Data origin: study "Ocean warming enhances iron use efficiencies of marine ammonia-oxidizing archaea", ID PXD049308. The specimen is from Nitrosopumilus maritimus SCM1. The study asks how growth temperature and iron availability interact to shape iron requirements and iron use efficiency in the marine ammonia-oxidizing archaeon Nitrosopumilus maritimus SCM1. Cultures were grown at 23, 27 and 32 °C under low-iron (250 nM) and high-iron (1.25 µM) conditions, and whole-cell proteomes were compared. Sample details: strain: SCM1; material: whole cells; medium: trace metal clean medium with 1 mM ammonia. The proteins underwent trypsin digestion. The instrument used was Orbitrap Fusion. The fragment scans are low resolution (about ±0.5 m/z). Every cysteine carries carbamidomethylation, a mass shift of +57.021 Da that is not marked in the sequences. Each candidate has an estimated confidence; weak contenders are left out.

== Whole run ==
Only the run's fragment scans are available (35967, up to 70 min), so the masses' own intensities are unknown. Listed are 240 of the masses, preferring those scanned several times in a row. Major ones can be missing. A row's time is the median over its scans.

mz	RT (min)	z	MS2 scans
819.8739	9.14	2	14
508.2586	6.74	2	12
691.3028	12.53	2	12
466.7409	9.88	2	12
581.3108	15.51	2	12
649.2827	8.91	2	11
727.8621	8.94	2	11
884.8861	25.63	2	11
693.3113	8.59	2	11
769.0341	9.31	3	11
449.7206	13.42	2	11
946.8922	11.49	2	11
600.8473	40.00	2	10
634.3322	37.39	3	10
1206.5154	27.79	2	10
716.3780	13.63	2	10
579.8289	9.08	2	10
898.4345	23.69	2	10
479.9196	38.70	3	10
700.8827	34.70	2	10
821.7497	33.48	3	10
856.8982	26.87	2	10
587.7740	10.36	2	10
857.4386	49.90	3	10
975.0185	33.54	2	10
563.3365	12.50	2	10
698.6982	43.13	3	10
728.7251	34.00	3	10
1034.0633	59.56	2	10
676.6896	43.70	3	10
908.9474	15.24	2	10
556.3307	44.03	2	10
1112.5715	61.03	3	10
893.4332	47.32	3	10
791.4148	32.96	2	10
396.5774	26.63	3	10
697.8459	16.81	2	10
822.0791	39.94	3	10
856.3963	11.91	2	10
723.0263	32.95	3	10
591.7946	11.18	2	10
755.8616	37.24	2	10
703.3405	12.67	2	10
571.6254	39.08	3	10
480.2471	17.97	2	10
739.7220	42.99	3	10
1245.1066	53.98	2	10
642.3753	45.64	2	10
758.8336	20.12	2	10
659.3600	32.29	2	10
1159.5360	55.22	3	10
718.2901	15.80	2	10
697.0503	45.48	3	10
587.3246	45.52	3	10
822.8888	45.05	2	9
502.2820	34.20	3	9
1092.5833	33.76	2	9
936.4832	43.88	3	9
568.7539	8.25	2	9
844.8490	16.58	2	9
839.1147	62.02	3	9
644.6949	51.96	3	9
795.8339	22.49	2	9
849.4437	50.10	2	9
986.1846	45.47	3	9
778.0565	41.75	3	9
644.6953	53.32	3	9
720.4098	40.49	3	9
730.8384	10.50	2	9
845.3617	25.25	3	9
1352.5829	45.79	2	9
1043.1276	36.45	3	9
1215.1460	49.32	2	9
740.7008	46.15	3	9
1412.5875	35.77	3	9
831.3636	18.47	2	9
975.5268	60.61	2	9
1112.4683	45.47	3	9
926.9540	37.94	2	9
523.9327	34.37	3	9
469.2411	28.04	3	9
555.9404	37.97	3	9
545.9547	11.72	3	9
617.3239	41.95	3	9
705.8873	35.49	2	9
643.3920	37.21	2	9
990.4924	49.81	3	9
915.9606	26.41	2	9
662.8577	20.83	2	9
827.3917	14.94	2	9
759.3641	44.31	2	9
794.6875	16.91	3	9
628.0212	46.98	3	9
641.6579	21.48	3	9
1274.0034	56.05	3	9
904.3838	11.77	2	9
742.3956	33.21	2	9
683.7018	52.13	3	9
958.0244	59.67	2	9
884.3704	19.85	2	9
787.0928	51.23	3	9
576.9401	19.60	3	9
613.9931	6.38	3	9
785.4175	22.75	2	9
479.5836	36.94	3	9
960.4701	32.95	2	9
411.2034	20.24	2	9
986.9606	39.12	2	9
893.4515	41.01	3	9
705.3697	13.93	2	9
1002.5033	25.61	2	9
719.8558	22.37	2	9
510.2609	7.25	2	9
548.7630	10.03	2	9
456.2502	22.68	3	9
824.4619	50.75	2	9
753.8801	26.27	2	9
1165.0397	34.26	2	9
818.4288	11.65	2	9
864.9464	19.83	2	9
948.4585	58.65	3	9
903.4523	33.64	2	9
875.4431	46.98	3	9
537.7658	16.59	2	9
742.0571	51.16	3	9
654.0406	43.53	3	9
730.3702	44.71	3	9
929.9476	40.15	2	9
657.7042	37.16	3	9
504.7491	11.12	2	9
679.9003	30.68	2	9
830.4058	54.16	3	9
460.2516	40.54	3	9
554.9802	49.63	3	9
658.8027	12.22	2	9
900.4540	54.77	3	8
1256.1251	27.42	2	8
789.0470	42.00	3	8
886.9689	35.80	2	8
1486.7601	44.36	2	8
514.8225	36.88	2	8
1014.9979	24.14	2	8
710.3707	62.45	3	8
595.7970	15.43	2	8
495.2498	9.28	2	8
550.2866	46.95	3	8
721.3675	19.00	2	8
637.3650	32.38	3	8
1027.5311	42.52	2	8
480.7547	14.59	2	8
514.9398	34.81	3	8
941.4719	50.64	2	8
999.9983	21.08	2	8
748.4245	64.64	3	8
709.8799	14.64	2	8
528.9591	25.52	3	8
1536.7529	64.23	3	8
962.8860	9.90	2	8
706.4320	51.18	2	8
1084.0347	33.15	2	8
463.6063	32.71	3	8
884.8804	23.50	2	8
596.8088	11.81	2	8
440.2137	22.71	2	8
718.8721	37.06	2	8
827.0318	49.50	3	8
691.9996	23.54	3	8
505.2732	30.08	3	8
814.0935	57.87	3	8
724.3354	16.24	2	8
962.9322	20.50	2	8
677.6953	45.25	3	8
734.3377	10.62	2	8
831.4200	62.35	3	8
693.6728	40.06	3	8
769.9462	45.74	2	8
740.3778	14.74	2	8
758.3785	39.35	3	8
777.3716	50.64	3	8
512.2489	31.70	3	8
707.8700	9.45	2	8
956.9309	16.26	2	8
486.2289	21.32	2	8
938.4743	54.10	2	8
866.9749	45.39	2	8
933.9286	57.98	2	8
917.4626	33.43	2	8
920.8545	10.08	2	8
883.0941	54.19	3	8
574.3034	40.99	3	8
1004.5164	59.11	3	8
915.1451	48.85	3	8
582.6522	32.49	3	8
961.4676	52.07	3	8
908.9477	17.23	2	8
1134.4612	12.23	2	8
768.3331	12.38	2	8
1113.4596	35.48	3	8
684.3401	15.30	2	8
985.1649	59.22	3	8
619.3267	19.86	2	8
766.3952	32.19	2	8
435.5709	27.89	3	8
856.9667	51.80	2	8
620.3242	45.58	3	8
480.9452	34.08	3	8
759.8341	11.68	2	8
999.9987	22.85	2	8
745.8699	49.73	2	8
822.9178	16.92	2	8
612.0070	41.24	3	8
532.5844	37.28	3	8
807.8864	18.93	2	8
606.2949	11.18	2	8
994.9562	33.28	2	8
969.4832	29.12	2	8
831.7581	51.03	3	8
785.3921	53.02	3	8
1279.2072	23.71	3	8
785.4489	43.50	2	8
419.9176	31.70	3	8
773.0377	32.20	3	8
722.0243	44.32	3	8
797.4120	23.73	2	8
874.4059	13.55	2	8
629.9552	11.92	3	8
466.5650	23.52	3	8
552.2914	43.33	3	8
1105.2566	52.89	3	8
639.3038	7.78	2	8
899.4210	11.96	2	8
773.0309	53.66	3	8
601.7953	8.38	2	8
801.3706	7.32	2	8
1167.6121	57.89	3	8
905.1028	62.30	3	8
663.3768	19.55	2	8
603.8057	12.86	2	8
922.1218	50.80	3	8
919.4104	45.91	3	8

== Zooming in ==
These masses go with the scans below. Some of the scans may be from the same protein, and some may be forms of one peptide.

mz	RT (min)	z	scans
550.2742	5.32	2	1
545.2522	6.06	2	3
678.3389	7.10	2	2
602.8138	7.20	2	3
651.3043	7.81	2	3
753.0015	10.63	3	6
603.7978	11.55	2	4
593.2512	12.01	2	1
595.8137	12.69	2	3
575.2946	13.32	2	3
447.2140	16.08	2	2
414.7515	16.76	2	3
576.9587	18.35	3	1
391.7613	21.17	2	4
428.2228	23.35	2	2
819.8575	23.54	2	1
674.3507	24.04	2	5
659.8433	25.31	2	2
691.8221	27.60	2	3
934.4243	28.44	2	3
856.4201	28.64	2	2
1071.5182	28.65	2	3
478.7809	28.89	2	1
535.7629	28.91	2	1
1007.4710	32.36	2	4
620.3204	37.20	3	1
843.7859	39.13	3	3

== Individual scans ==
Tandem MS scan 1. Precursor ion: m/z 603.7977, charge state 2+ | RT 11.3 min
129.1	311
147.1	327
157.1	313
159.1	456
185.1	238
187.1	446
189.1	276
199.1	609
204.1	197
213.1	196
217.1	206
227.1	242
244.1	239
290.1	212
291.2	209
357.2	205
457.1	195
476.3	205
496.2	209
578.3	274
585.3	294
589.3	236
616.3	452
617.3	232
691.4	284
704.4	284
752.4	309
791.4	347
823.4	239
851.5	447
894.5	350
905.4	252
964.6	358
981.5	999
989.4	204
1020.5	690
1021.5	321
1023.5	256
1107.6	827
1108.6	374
Peak identities: y1 147.1, y4 476.3, y5 589.3, y6 704.4, y7 791.4, y8 905.4, y9 1020.5, y10 1107.6, b2 187.1, y1-H2O 129.1, a2 159.1, y9 M+1 1021.5, y10 M+1 1108.6
Potential peptides: {"VSDNSDLESIK": "near certain"}
From: Uncharacterized protein (Nmar_0571, A9A254)

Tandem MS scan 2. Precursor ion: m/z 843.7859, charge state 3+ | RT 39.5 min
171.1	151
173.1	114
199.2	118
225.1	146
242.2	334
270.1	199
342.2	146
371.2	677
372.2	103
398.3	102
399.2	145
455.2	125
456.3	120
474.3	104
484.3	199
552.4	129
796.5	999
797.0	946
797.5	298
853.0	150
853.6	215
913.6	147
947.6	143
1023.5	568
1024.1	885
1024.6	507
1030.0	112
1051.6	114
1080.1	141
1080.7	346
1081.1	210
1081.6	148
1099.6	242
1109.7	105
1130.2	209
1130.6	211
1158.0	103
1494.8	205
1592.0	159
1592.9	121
Peak identities: y4 474.3, y9 1099.6, y13 1494.8, y14 1592.0, y14 2+ 796.5, y15 2+ 853.0, y18 2+ 1023.5, y19 2+ 1080.1, b2 242.2, b3 371.2, b4 484.3, b2-NH3 225.1, b3 M+1 372.2, y14 M+1 1592.9
Potential peptides: {"LQELPEDLPPGQLPHYIDVTVR": "very likely"}
From: DNA helicase (Nmar_0242, A9A310)

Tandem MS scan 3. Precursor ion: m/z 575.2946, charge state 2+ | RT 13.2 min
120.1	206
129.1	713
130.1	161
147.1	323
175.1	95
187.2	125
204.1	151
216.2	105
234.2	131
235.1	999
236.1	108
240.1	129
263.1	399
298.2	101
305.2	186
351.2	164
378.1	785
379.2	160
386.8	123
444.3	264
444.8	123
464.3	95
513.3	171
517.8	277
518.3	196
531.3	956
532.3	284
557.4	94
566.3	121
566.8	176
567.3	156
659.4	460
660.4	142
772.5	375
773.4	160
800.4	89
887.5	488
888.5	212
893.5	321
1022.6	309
Peak identities: y1 147.1, y2 234.2, y3 305.2, y5 531.3, y6 659.4, y7 772.5, y7 2+ 386.8, y8 887.5, y8 2+ 444.3, y9 2+ 517.8, b2 263.1, b3 378.1, y1-H2O 129.1, y2-H2O 216.2, y5-H2O 513.3, a2 235.1, parent-H2O 2+ 566.3, imm F 120.1, b3 M+1 379.2, y5 M+1 532.3, y6 M+1 660.4, y7 M+1 773.4, y8 M+1 888.5
Potential peptides: {"DFDLKPEASK": "near certain"}
From: DNA helicase (Nmar_0242, A9A310)

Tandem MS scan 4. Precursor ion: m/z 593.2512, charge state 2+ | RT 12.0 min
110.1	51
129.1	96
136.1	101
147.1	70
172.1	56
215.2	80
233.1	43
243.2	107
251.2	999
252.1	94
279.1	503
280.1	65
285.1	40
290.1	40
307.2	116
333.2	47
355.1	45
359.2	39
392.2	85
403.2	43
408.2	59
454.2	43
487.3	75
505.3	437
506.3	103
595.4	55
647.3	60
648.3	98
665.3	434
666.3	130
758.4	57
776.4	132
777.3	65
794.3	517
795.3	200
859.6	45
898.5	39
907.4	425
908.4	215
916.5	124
Peak identities: y1 147.1, y2 307.2, y3 408.2, y4 505.3, y5 665.3, y5 2+ 333.2, y6 794.3, y7 907.4, y7 2+ 454.2, b2 279.1, b3 392.2, y1-H2O 129.1, y2-NH3 290.1, y4-H2O 487.3, y5-H2O 647.3, y5-NH3 648.3, y6-H2O 776.4, a2 251.2, imm Y 136.1, y4 M+1 506.3, y5 M+1 666.3, y6 M+1 795.3, y7 M+1 908.4
Potential peptides: {"DYLECPTCK": "near certain"}
From: Translation initiation factor 2 subunit beta (Nmar_1412, A9A3P6)

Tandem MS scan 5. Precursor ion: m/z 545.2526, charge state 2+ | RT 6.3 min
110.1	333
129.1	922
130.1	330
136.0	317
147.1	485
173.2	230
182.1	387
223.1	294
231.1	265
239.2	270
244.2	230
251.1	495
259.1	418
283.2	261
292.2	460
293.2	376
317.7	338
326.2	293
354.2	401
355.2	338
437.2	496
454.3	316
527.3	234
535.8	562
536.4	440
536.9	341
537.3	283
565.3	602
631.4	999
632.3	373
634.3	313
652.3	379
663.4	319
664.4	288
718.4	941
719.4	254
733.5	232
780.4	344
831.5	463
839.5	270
Peak identities: y1 147.1, y5 631.4, y6 718.4, y7 831.5, b2 259.1, y1-H2O 129.1, b3-H2O 354.2, a2 231.1, parent-H2O 2+ 536.4, y5 M+1 632.3, y6 M+1 719.4
Potential peptides: {"EEISPEEEK": "near certain"}
From: DNA helicase (Nmar_0242, A9A310)

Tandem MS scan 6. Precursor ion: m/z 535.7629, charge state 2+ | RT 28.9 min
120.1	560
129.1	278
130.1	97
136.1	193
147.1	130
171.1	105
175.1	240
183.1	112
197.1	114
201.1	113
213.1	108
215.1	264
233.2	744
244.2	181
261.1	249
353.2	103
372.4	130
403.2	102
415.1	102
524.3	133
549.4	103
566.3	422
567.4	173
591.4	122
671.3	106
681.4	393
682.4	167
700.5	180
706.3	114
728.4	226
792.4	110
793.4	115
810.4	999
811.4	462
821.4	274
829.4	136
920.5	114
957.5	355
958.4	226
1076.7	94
Peak identities: y1 175.1, y3 403.2, y4 566.3, y5 681.4, y6 810.4, y7 957.5, b2 261.1, y4-NH3 549.4, y6-H2O 792.4, y6-NH3 793.4, b2-NH3 244.2, a2 233.2, imm F 120.1, imm Y 136.1, y4 M+1 567.4, y5 M+1 682.4, y6 M+1 811.4, y7 M+1 958.4
Potential peptides: {"LFEDYLDR": "near certain"}
From: Helicase c2 (Nmar_0888, A9A273)

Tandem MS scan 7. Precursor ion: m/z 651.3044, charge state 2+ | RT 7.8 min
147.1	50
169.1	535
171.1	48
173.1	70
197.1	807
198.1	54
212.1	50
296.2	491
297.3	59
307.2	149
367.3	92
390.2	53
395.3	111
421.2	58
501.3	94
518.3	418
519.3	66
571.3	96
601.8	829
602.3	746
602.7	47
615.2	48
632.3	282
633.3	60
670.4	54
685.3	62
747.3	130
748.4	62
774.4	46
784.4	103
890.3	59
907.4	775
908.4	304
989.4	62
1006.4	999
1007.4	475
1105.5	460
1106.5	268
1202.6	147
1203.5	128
Peak identities: y1 147.1, y2 307.2, y3 421.2, y4 518.3, y5 632.3, y6 747.3, y7 907.4, y8 1006.4, y9 1105.5, y10 1202.6, y10 2+ 601.8, b2 197.1, b3 296.2, b4 395.3, b6 670.4, b7 784.4, y4-NH3 501.3, y5-NH3 615.2, y7-NH3 890.3, y8-NH3 989.4, a2 169.1, a4 367.3, y4 M+1 519.3, y5 M+1 633.3, y6 M+1 748.4, y7 M+1 908.4, y8 M+1 1007.4, y9 M+1 1106.5, y10 M+1 1203.5
Potential peptides: {"VPVVCDNPNCK": "near certain"}
From: DNA helicase (Nmar_0242, A9A310)

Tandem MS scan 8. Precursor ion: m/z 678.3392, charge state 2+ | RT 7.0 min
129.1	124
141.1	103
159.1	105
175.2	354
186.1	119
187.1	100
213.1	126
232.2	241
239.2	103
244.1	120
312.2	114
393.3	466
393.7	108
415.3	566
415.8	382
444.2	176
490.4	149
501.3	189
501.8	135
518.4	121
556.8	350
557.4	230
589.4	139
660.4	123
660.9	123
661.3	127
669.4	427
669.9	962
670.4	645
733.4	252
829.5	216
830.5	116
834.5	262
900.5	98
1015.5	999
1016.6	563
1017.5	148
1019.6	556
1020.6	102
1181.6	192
Peak identities: y1 175.2, y4 444.2, y7 2+ 393.3, y8 900.5, y10 2+ 556.8, b2 244.1, b11 1181.6, parent-H2O 2+ 669.4
Potential peptides: {"QDLVDNARPGDR": "very likely"}
From: DNA helicase (Nmar_0242, A9A310)

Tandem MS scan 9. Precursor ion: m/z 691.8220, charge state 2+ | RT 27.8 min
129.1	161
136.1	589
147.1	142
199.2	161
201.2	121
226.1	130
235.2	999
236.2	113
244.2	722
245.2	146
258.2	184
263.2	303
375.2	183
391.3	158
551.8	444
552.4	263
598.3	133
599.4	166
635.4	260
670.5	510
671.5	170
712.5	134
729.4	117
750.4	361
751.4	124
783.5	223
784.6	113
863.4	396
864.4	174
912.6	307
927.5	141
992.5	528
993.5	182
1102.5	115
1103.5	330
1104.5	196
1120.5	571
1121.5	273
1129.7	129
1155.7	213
Peak identities: y1 147.1, y2 244.2, y3 375.2, y5 635.4, y6 750.4, y7 863.4, y8 992.5, y9 1120.5, b2 263.2, b3 391.3, y1-H2O 129.1, y2-H2O 226.1, y9-H2O 1102.5, y9-NH3 1103.5, y9-H2O 2+ 551.8, a2 235.2, y6 M+1 751.4, y7 M+1 864.4, y8 M+1 993.5, y9-NH3 M+1 1104.5
Potential peptides: {"YVQEIDEMMPK": "near certain"}
From: DNA helicase (Nmar_0242, A9A310)

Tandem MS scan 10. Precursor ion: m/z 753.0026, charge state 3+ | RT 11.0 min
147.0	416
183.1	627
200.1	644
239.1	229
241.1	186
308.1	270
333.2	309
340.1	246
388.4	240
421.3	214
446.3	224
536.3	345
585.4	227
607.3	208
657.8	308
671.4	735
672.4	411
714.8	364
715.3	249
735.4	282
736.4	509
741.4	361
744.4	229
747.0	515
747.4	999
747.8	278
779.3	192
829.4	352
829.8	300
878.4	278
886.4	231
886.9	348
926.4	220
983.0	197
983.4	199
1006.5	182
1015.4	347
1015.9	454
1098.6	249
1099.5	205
Peak identities: y1 147.0, y3 388.4, y8 1098.6, y11 2+ 714.8, y12 2+ 779.3, y13 2+ 829.8, y14 2+ 886.4, y16 2+ 1015.9, y16-H2O 2+ 1006.5, b3-NH3 340.1, b16-H2O 2+ 983.0, a2 200.1, b8-H2O or b15-H2O 2+ 926.4, parent-H2O 3+ 747.4, y8 M+1 1099.5
Potential peptides: {"QVEENTQDSQSCHYYLQK": "very likely"}
From: Helicase c2 (Nmar_0888, A9A273)

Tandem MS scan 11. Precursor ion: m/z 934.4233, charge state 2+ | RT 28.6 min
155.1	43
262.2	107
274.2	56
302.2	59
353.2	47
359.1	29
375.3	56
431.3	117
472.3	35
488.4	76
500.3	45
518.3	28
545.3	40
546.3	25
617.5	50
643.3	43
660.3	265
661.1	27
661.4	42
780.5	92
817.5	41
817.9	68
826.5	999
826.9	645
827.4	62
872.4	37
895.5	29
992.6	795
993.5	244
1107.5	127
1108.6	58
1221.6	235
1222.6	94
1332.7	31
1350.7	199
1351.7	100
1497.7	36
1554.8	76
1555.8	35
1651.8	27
Peak identities: y2 262.2, y3 375.3, y4 488.4, y5 617.5, y6 780.5, y7 895.5, y8 992.6, y9 1107.5, y10 1221.6, y11 1350.7, y12 1497.7, y13 1554.8, y14 1651.8, y14 2+ 826.5, b5 518.3, y9-H2O 2+ 545.3, y11-H2O 1332.7, y14-H2O 2+ 817.5, b4-H2O 353.2, b5-H2O 500.3, y8 M+1 993.5, y9 M+1 1108.6, y10 M+1 1222.6, y11 M+1 1351.7, y13 M+1 1555.8
Potential peptides: {"ESPGFENDPDYELISR": "near certain"}
From: Helicase c2 (Nmar_0888, A9A273)

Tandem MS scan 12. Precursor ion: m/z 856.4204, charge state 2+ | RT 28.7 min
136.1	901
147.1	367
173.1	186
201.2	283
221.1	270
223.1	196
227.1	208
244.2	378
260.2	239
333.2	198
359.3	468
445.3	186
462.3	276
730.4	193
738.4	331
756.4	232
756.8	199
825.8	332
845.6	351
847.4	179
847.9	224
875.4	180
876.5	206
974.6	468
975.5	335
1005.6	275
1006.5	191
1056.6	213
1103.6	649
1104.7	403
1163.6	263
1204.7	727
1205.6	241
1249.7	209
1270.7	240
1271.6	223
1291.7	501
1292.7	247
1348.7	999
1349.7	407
Peak identities: y1 147.1, y2 260.2, y3 359.3, y6 730.4, y7 845.6, y8 974.6, y9 1103.6, y10 1204.7, y11 1291.7, y12 1348.7, y13 2+ 756.4, b2 201.2, b7 738.4, a2 173.1, parent-H2O 2+ 847.4, imm Y 136.1, y8 M+1 975.5, y9 M+1 1104.7, y10 M+1 1205.6, y11 M+1 1292.7, y12 M+1 1349.7
Potential peptides: {"LSYGSTEEDELEVIK": "near certain"}
From: Helicase c2 (Nmar_0888, A9A273)

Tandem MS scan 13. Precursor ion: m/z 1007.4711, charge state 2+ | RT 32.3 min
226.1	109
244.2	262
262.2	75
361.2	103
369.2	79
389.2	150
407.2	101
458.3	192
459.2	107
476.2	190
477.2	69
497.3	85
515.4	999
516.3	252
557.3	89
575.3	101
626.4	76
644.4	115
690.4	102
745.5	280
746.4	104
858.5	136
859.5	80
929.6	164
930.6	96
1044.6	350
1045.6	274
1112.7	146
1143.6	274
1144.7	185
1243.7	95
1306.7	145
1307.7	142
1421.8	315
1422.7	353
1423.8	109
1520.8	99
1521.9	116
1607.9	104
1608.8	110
Peak identities: y2 262.2, y3 361.2, y5 515.4, y6 644.4, y7 745.5, y8 858.5, y9 929.6, y10 1044.6, y11 1143.6, y12 1306.7, y13 1421.8, y14 1520.8, y15 1607.9, b2 244.2, b3 407.2, y5-H2O 497.3, y6-H2O 626.4, b2-H2O 226.1, b3-H2O 389.2, b4-H2O 476.2, b5-H2O 575.3, b6-H2O 690.4, y5 M+1 516.3, y7 M+1 746.4, y8 M+1 859.5, y9 M+1 930.6, y10 M+1 1045.6, y11 M+1 1144.7, y12 M+1 1307.7, y14 M+1 1521.9, y15 M+1 1608.8
Potential peptides: {"ENYSVDYVDAITEPGVDK": "near certain"}
From: Uncharacterized protein (Nmar_0571, A9A254)

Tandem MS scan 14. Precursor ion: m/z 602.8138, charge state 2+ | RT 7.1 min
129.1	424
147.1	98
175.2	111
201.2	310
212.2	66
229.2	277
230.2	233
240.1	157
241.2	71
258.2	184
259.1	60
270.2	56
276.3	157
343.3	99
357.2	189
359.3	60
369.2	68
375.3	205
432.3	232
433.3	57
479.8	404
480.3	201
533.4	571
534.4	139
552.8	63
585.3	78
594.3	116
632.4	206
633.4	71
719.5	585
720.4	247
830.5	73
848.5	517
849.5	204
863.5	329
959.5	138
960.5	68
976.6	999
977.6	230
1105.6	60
Peak identities: y1 175.2, y2 276.3, y3 375.3, y4 432.3, y5 533.4, y6 632.4, y7 719.5, y8 848.5, y9 976.6, y10 1105.6, b2 229.2, b3 357.2, y9-NH3 959.5, y9-H2O 2+ 479.8, b2-NH3 212.2, a2 201.2, y2-H2O or y5-H2O 2+ 258.2, y4 M+1 433.3, y5 M+1 534.4, y6 M+1 633.4, y7 M+1 720.4, y8 M+1 849.5, y9-NH3 M+1 960.5, y9 M+1 977.6
Potential peptides: {"VEQESVTGVTR": "near certain"}
From: DNA helicase (Nmar_0242, A9A310)

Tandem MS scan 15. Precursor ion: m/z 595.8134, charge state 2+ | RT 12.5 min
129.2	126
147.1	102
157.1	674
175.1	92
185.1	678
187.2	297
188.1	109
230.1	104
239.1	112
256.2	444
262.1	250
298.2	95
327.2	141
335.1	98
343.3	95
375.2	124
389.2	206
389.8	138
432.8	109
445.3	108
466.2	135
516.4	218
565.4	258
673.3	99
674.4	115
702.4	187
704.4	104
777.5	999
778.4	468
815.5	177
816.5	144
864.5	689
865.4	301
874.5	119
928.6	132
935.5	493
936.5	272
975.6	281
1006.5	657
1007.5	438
Peak identities: y1 175.1, y3 466.2, y4 565.4, y6 777.5, y6 2+ 389.2, y7 864.5, y7 2+ 432.8, y8 935.5, y9 1006.5, b2 185.1, b3 256.2, b4 327.2, a2 or y1-H2O 157.1, y6 M+1 778.4, y7 M+1 865.4, y8 M+1 936.5, y9 M+1 1007.5
Potential peptides: {"ALAASPDVYQR": "near certain"}
From: DNA helicase (Nmar_0242, A9A310)

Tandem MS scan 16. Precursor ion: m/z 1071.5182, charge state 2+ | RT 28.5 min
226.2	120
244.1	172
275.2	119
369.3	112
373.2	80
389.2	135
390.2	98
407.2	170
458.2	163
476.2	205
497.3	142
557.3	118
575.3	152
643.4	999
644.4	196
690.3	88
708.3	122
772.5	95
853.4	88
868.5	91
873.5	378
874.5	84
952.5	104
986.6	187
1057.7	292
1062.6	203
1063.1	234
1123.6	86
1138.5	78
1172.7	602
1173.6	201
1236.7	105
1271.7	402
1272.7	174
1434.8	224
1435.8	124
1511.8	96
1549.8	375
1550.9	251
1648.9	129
Relative to scan 13, this peptide measures about 128.09 Da heavier. Recurring here: scan 13's b2 and b3. Shifted by that mass: that scan's y5 to 643.4 (y6 here), y6 to 772.5 (y7 here), y7 to 873.5 (y8 here), y8 to 986.6 (y9 here), y9 to 1057.7 (y10 here).
Peak identities: y2 275.2, y6 643.4, y7 772.5, y8 873.5, y9 986.6, y10 1057.7, y11 1172.7, y12 1271.7, y13 1434.8, y14 1549.8, y15 1648.9, y16 2+ 868.5, b2 244.1, b3 407.2, b6 708.3, y3-NH3 373.2, b2-H2O 226.2, b3-H2O 389.2, b4-H2O 476.2, b5-H2O 575.3, b6-H2O 690.3, b7-H2O 853.4, b8-H2O 952.5, b10-H2O 1138.5, parent-H2O 2+ 1062.6, y6 M+1 644.4, y8 M+1 874.5, y11 M+1 1173.6, y12 M+1 1272.7, y13 M+1 1435.8, y14 M+1 1550.9
Potential peptides: {"ENYSVDYVDAITEPGVDKK": "near certain"}
From: Uncharacterized protein (Nmar_0571, A9A254)

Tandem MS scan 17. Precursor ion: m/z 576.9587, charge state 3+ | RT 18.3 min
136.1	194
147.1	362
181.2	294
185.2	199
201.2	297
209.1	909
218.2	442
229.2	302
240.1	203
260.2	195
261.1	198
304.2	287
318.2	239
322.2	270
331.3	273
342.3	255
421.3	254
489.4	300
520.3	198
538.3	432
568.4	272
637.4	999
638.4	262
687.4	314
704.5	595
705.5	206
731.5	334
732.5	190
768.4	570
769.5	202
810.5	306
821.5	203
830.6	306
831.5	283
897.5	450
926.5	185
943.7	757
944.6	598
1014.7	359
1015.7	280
Peak identities: y1 147.1, y2 218.2, y3 331.3, y5 489.4, y7 704.5, y15 2+ 821.5, b5 538.3, b6 637.4, b7 768.4, b8 897.5, y2-NH3 201.2, y7-NH3 687.4, b5-H2O 520.3, b10-H2O 2+ 568.4, b6 M+1 638.4, y7 M+1 705.5, b7 M+1 769.5
Potential peptides: {"SALHEVMEQQSASIAK": "near certain"}
From: DNA helicase (Nmar_0242, A9A310)

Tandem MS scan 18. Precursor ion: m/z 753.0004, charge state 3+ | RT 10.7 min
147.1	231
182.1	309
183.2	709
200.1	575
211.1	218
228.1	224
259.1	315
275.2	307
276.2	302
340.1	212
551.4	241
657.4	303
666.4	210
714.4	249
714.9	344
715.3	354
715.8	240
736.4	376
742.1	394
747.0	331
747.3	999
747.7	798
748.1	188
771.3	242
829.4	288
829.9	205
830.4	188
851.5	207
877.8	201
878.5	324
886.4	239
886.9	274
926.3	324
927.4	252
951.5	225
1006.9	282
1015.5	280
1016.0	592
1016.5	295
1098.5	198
The same precursor as scan 10 and at about the same time. Shared peaks include scan 10's y1, y8, y11 2+, y14 2+ and y16 2+.
Peak identities: y1 147.1, y2 275.2, y4 551.4, y5 714.4, y6 851.5, y8 1098.5, y10 2+ 657.4, y11 2+ 714.9, y14 2+ 886.4, y16 2+ 1015.5, b2 228.1, b2-NH3 211.1, b3-NH3 340.1, a2 200.1, b7 or y13 2+ 829.4, b8-H2O or b15-H2O 2+ 926.3, y16-NH3 2+ or y16-H2O 2+ 1006.9, parent-H2O 3+ 747.3
Potential peptides: {"QVEENTQDSQSCHYYLQK": "near certain"}
From: Helicase c2 (Nmar_0888, A9A273)

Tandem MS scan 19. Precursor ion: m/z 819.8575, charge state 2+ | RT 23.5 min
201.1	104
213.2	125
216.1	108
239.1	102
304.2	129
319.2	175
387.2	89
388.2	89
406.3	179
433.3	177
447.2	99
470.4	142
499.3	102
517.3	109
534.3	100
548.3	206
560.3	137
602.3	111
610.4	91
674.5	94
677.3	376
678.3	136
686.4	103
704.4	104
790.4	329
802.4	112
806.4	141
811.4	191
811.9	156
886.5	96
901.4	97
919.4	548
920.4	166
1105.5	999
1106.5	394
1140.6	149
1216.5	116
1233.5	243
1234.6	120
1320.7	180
Peak identities: y2 304.2, y3 433.3, y4 548.3, y5 677.3, y6 790.4, y7 919.4, y8 1105.5, y9 1233.5, y10 1320.7, b3 319.2, b4 406.3, b5 534.3, y7-H2O 901.4, y9-NH3 1216.5, b4-H2O 388.2, b5-NH3 517.3, y5 M+1 678.3, y7 M+1 920.4, y8 M+1 1106.5, y9 M+1 1234.6
Potential peptides: {"FGNSQWEIEDEER": "near certain"}
From: Uncharacterized protein (Nmar_0636, A9A3A3)

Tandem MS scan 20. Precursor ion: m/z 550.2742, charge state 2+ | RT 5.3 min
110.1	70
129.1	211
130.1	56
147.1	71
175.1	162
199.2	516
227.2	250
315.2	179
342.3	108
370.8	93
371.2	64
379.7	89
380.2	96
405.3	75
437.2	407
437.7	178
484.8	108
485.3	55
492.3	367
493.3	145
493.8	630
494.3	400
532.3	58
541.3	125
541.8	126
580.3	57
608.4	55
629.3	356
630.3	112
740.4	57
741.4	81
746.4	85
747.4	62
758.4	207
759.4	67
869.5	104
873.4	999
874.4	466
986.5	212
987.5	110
Peak identities: y1 175.1, y3 405.3, y4 492.3, y5 629.3, y5 2+ 315.2, y6 758.4, y6 2+ 379.7, y7 873.4, y7 2+ 437.2, y8 986.5, y8 2+ 493.8, b2 227.2, b3 342.3, b5 608.4, y6-H2O 740.4, y6-NH3 741.4, y6-H2O 2+ 370.8, y8-H2O 2+ 484.8, a2 199.2, a5 580.3, parent-H2O 2+ 541.3, imm H 110.1, y4 M+1 493.3, y5 M+1 630.3, y6 M+1 759.4, y7 M+1 874.4, y8 M+1 987.5
Potential peptides: {"ILDEHSTER": "near certain"}
From: Helicase c2 (Nmar_0888, A9A273)

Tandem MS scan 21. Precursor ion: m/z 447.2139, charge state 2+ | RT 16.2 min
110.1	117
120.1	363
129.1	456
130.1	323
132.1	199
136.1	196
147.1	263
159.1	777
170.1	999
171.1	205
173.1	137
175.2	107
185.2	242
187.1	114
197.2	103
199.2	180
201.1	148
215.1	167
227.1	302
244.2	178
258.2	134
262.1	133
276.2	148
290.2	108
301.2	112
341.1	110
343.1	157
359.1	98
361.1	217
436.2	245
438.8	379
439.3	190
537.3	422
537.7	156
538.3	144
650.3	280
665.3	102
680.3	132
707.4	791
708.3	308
Peak identities: y1 147.1, y2 276.2, y3 436.2, y4 537.3, y5 650.3, y6 707.4, b2 244.2, y1-H2O 129.1, y2-H2O 258.2, y6 M+1 708.3
Potential peptides: {"WGLTCEK": "near certain"}
From: Helicase c2 (Nmar_0888, A9A273)

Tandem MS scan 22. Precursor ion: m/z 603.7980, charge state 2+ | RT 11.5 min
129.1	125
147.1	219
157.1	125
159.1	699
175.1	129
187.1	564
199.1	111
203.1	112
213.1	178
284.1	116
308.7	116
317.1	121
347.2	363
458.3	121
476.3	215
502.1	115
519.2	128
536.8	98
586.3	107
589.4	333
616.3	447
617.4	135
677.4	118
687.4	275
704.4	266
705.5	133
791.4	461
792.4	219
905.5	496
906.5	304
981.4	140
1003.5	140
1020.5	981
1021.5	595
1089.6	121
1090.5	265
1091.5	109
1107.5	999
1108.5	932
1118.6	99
Same precursor as scan 1 and at about the same time. Shared peaks include that scan's y1, y4, y5, y6, y7, y8, y9 and y10.
Peak identities: y1 147.1, y3 347.2, y4 476.3, y5 589.4, y6 704.4, y7 791.4, y8 905.5, y9 1020.5, y10 1107.5, b2 187.1, y1-H2O 129.1, y4-H2O 458.3, y6-NH3 687.4, y9-NH3 1003.5, y10-H2O 1089.6, y10-NH3 1090.5, b3-H2O 284.1, a2 159.1, y6 M+1 705.5, y7 M+1 792.4, y8 M+1 906.5, y9 M+1 1021.5, y10-NH3 M+1 1091.5
Potential peptides: {"VSDNSDLESIK": "near certain"}
From: Uncharacterized protein (Nmar_0571, A9A254)

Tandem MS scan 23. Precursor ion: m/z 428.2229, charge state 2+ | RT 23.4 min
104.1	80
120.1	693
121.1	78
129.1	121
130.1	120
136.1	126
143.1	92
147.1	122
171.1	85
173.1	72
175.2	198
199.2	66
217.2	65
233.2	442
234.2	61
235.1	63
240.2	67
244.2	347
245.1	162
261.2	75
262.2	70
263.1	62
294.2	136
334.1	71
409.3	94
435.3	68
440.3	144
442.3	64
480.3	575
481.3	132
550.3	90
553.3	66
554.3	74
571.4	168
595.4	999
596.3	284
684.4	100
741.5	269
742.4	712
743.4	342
Peak identities: y1 175.2, y2 262.2, y3 409.3, y4 480.3, y5 595.4, y6 742.4, b2 261.2, a2 233.2, imm F 120.1, y4 M+1 481.3, y5 M+1 596.3, y6 M+1 743.4
Potential peptides: {"IFDAFSR": "near certain"}
From: DNA helicase (Nmar_0242, A9A310)

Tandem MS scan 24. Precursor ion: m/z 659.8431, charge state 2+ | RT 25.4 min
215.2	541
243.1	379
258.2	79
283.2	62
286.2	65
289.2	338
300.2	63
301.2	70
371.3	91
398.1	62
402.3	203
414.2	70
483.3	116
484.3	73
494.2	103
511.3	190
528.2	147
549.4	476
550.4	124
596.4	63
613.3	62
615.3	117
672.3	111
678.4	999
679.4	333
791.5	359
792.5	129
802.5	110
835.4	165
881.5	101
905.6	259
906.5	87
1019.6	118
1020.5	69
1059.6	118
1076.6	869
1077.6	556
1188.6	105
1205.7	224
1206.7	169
Peak identities: y3 289.2, y4 402.3, y5 549.4, y6 678.4, y7 791.5, y8 905.6, y9 1019.6, y10 1076.6, y11 1205.7, b2 243.1, b3 300.2, b4 414.2, b5 528.2, y11-NH3 1188.6, b3-NH3 283.2, b5-NH3 511.3, a2 215.2, a6 613.3, y10-NH3 or a10 1059.6, y5 M+1 550.4, y6 M+1 679.4, y7 M+1 792.5, y8 M+1 906.5, y9 M+1 1020.5, y10 M+1 1077.6, y11 M+1 1206.7
Potential peptides: {"IEGNNIEFLGGR": "near certain"}
From: DNA helicase (Nmar_0242, A9A310)

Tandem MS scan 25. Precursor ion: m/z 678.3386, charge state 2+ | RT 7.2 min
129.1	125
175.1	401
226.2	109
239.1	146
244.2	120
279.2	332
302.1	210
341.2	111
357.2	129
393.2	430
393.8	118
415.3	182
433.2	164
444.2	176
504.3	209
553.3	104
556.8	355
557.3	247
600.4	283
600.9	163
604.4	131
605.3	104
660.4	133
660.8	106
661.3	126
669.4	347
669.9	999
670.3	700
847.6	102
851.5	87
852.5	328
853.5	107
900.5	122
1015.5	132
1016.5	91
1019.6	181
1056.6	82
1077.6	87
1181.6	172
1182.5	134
The same precursor as scan 8 and at about the same time. Recurring here: scan 8's b2, b11, y1, y4, y7 2+, y8 and y10 2+.
Peak identities: y1 175.1, y4 444.2, y5 600.4, y7 2+ 393.2, y8 900.5, y10 2+ 556.8, b2 244.2, b3 357.2, b11 1181.6, b2-H2O 226.2, b5-H2O 553.3, parent-H2O 2+ 669.4, b11 M+1 1182.5
Potential peptides: {"QDLVDNARPGDR": "near certain"}
From: DNA helicase (Nmar_0242, A9A310)

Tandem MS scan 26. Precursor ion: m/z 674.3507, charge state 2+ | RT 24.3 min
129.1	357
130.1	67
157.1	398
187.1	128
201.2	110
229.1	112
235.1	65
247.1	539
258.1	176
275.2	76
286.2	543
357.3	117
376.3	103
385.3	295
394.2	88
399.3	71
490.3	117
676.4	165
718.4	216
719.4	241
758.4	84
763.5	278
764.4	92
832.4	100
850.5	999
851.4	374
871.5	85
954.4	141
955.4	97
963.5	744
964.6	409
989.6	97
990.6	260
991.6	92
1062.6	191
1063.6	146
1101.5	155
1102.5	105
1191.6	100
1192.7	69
Peak identities: y3 275.2, y4 376.3, y5 490.3, y6 676.4, y7 763.5, y8 850.5, y9 963.5, y10 1062.6, y11 1191.6, b2 157.1, b3 286.2, b4 385.3, y2-NH3 201.2, y8-H2O 832.4, b9-H2O 954.4, a2 129.1, a4 357.3, a3 or y3-NH3 258.1, y7 M+1 764.4, y8 M+1 851.4, b9-H2O M+1 955.4, y9 M+1 964.6, y10 M+1 1063.6, y11 M+1 1192.7
Potential peptides: {"GVEVISSWNTGAK": "near certain"}
From: Uncharacterized protein (Nmar_0571, A9A254)

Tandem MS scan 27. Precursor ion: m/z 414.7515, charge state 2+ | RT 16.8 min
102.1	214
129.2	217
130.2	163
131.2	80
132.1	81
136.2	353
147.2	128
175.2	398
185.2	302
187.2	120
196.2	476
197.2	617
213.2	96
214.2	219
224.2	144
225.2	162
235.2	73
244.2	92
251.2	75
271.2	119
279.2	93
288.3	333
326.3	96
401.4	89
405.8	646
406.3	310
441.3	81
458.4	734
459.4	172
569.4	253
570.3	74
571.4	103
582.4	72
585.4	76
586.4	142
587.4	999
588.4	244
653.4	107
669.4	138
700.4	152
Peak identities: y1 175.2, y2 288.3, y3 401.4, y4 458.4, y5 587.4, y6 700.4, y2-NH3 271.2, y4-NH3 441.3, y5-H2O 569.4, b2-H2O 224.2, b2-NH3 225.2, a2 214.2, parent-H2O 2+ 405.8, y4 M+1 459.4, y5 M+1 588.4
Potential peptides: {"QLEGIIR": "near certain"}
From: DNA helicase (Nmar_0242, A9A310)

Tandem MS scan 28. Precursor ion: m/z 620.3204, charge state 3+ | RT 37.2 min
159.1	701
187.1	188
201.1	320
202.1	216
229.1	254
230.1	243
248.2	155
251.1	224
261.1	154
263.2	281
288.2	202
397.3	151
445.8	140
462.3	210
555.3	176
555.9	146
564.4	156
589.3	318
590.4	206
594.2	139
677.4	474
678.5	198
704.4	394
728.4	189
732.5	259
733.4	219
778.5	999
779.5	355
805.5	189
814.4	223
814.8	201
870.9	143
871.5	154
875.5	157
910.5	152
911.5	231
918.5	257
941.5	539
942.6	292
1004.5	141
Peak identities: y2 248.2, y4 462.3, y5 590.4, y6 677.4, y7 778.5, y8 941.5, y9 2+ 564.4, b6 732.5, b7 918.5, y9-H2O 2+ 555.3, b2-H2O 229.1, a6 704.4, imm W 159.1, y6 M+1 678.5, y7 M+1 779.5, y8 M+1 942.6
Potential peptides: {"MDKFPLWYTSQTLTK": "near certain"}
From: Helicase c2 (Nmar_0888, A9A273)

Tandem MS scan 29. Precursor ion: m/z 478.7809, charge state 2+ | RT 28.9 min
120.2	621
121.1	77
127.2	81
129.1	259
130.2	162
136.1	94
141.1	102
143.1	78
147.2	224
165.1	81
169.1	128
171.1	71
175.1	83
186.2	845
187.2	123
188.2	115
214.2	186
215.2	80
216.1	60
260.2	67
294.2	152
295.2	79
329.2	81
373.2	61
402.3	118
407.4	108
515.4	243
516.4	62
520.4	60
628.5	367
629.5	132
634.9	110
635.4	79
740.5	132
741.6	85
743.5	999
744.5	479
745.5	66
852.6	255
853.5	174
Peak identities: y1 175.1, y3 402.3, y4 515.4, y5 628.5, y6 743.5, b2 214.2, b3 329.2, a2 186.2, y4 M+1 516.4, y5 M+1 629.5, y6 M+1 744.5
Potential peptides: {"NVDLLNIR": "near certain"}
From: Helicase c2 (Nmar_0888, A9A273)

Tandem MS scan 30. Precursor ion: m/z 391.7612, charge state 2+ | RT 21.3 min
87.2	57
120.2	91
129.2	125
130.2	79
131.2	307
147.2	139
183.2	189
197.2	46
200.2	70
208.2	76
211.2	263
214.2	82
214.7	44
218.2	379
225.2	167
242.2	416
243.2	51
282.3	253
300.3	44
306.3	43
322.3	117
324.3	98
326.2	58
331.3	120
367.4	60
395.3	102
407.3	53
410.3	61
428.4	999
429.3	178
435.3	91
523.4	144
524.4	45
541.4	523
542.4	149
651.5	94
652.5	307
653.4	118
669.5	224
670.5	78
Peak identities: y1 147.2, y2 218.2, y3 331.3, y4 428.4, y4 2+ 214.7, y5 541.4, y6 669.5, b2 242.2, y1-H2O 129.2, y2-H2O 200.2, y4-H2O 410.3, y5-H2O 523.4, y6-H2O 651.5, y6-NH3 652.5, b2-NH3 225.2, b4-NH3 435.3, a2 214.2, y4 M+1 429.3, y5 M+1 542.4, y6-NH3 M+1 653.4, y6 M+1 670.5
Potential peptides: {"IQLPLAK": "near certain"}
From: Uncharacterized protein (Nmar_0571, A9A254)

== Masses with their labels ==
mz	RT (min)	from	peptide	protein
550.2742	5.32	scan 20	ILDEHSTER	Helicase c2 (A9A273)
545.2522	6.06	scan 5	EEISPEEEK	DNA helicase (A9A310)
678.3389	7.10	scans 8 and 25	QDLVDNARPGDR	DNA helicase (A9A310)
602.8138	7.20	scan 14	VEQESVTGVTR	DNA helicase (A9A310)
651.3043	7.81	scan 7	VPVVCDNPNCK	DNA helicase (A9A310)
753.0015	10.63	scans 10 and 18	QVEENTQDSQSCHYYLQK	Helicase c2 (A9A273)
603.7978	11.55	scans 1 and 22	VSDNSDLESIK	Uncharacterized protein (A9A254)
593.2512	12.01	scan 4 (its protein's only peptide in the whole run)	DYLECPTCK	Translation initiation factor 2 subunit beta (A9A3P6) (rests on one peptide)
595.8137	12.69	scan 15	ALAASPDVYQR	DNA helicase (A9A310)
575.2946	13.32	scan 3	DFDLKPEASK	DNA helicase (A9A310)
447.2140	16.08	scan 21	WGLTCEK	Helicase c2 (A9A273)
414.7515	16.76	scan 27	QLEGIIR	DNA helicase (A9A310)
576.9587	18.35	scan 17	SALHEVMEQQSASIAK	DNA helicase (A9A310)
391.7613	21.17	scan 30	IQLPLAK	Uncharacterized protein (A9A254)
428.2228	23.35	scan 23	IFDAFSR	DNA helicase (A9A310)
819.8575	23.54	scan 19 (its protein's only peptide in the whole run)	FGNSQWEIEDEER	Uncharacterized protein (A9A3A3) (rests on one peptide)
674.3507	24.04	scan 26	GVEVISSWNTGAK	Uncharacterized protein (A9A254)
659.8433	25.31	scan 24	IEGNNIEFLGGR	DNA helicase (A9A310)
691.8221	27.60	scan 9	YVQEIDEMMPK	DNA helicase (A9A310)
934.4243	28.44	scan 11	ESPGFENDPDYELISR	Helicase c2 (A9A273)
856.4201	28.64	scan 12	LSYGSTEEDELEVIK	Helicase c2 (A9A273)
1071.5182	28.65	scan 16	ENYSVDYVDAITEPGVDKK	Uncharacterized protein (A9A254)
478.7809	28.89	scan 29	NVDLLNIR	Helicase c2 (A9A273)
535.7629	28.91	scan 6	LFEDYLDR	Helicase c2 (A9A273)
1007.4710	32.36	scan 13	ENYSVDYVDAITEPGVDK	Uncharacterized protein (A9A254)
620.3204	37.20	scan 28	MDKFPLWYTSQTLTK	Helicase c2 (A9A273)
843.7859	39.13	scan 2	LQELPEDLPPGQLPHYIDVTVR	DNA helicase (A9A310)

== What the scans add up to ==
- Scans 1, 13, 16, 22, 26 and 30: 5 peptides of Uncharacterized protein (Nmar_0571, A9A254). These scans cover residues 17-23, 27-56 and 96-108 of its 123 residues.
- Scans 2, 3, 5, 7, 8, 9, 14, 15, 17, 23, 24, 25 and 27: 12 peptides of DNA helicase (Nmar_0242, A9A310). These scans cover residues 34-44, 73-79, 166-176, 179-188, 197-230, 239-249, 259-270, 281-289, 293-303, 424-439 and 569-575 of its 695 residues.
- Scans 6, 10, 11, 12, 18, 20, 21, 28 and 29: 8 peptides of Helicase c2 (Nmar_0888, A9A273). These scans cover residues 15-21, 47-64, 90-97, 163-178, 275-282, 284-298, 303-311 and 403-417 of its 466 residues.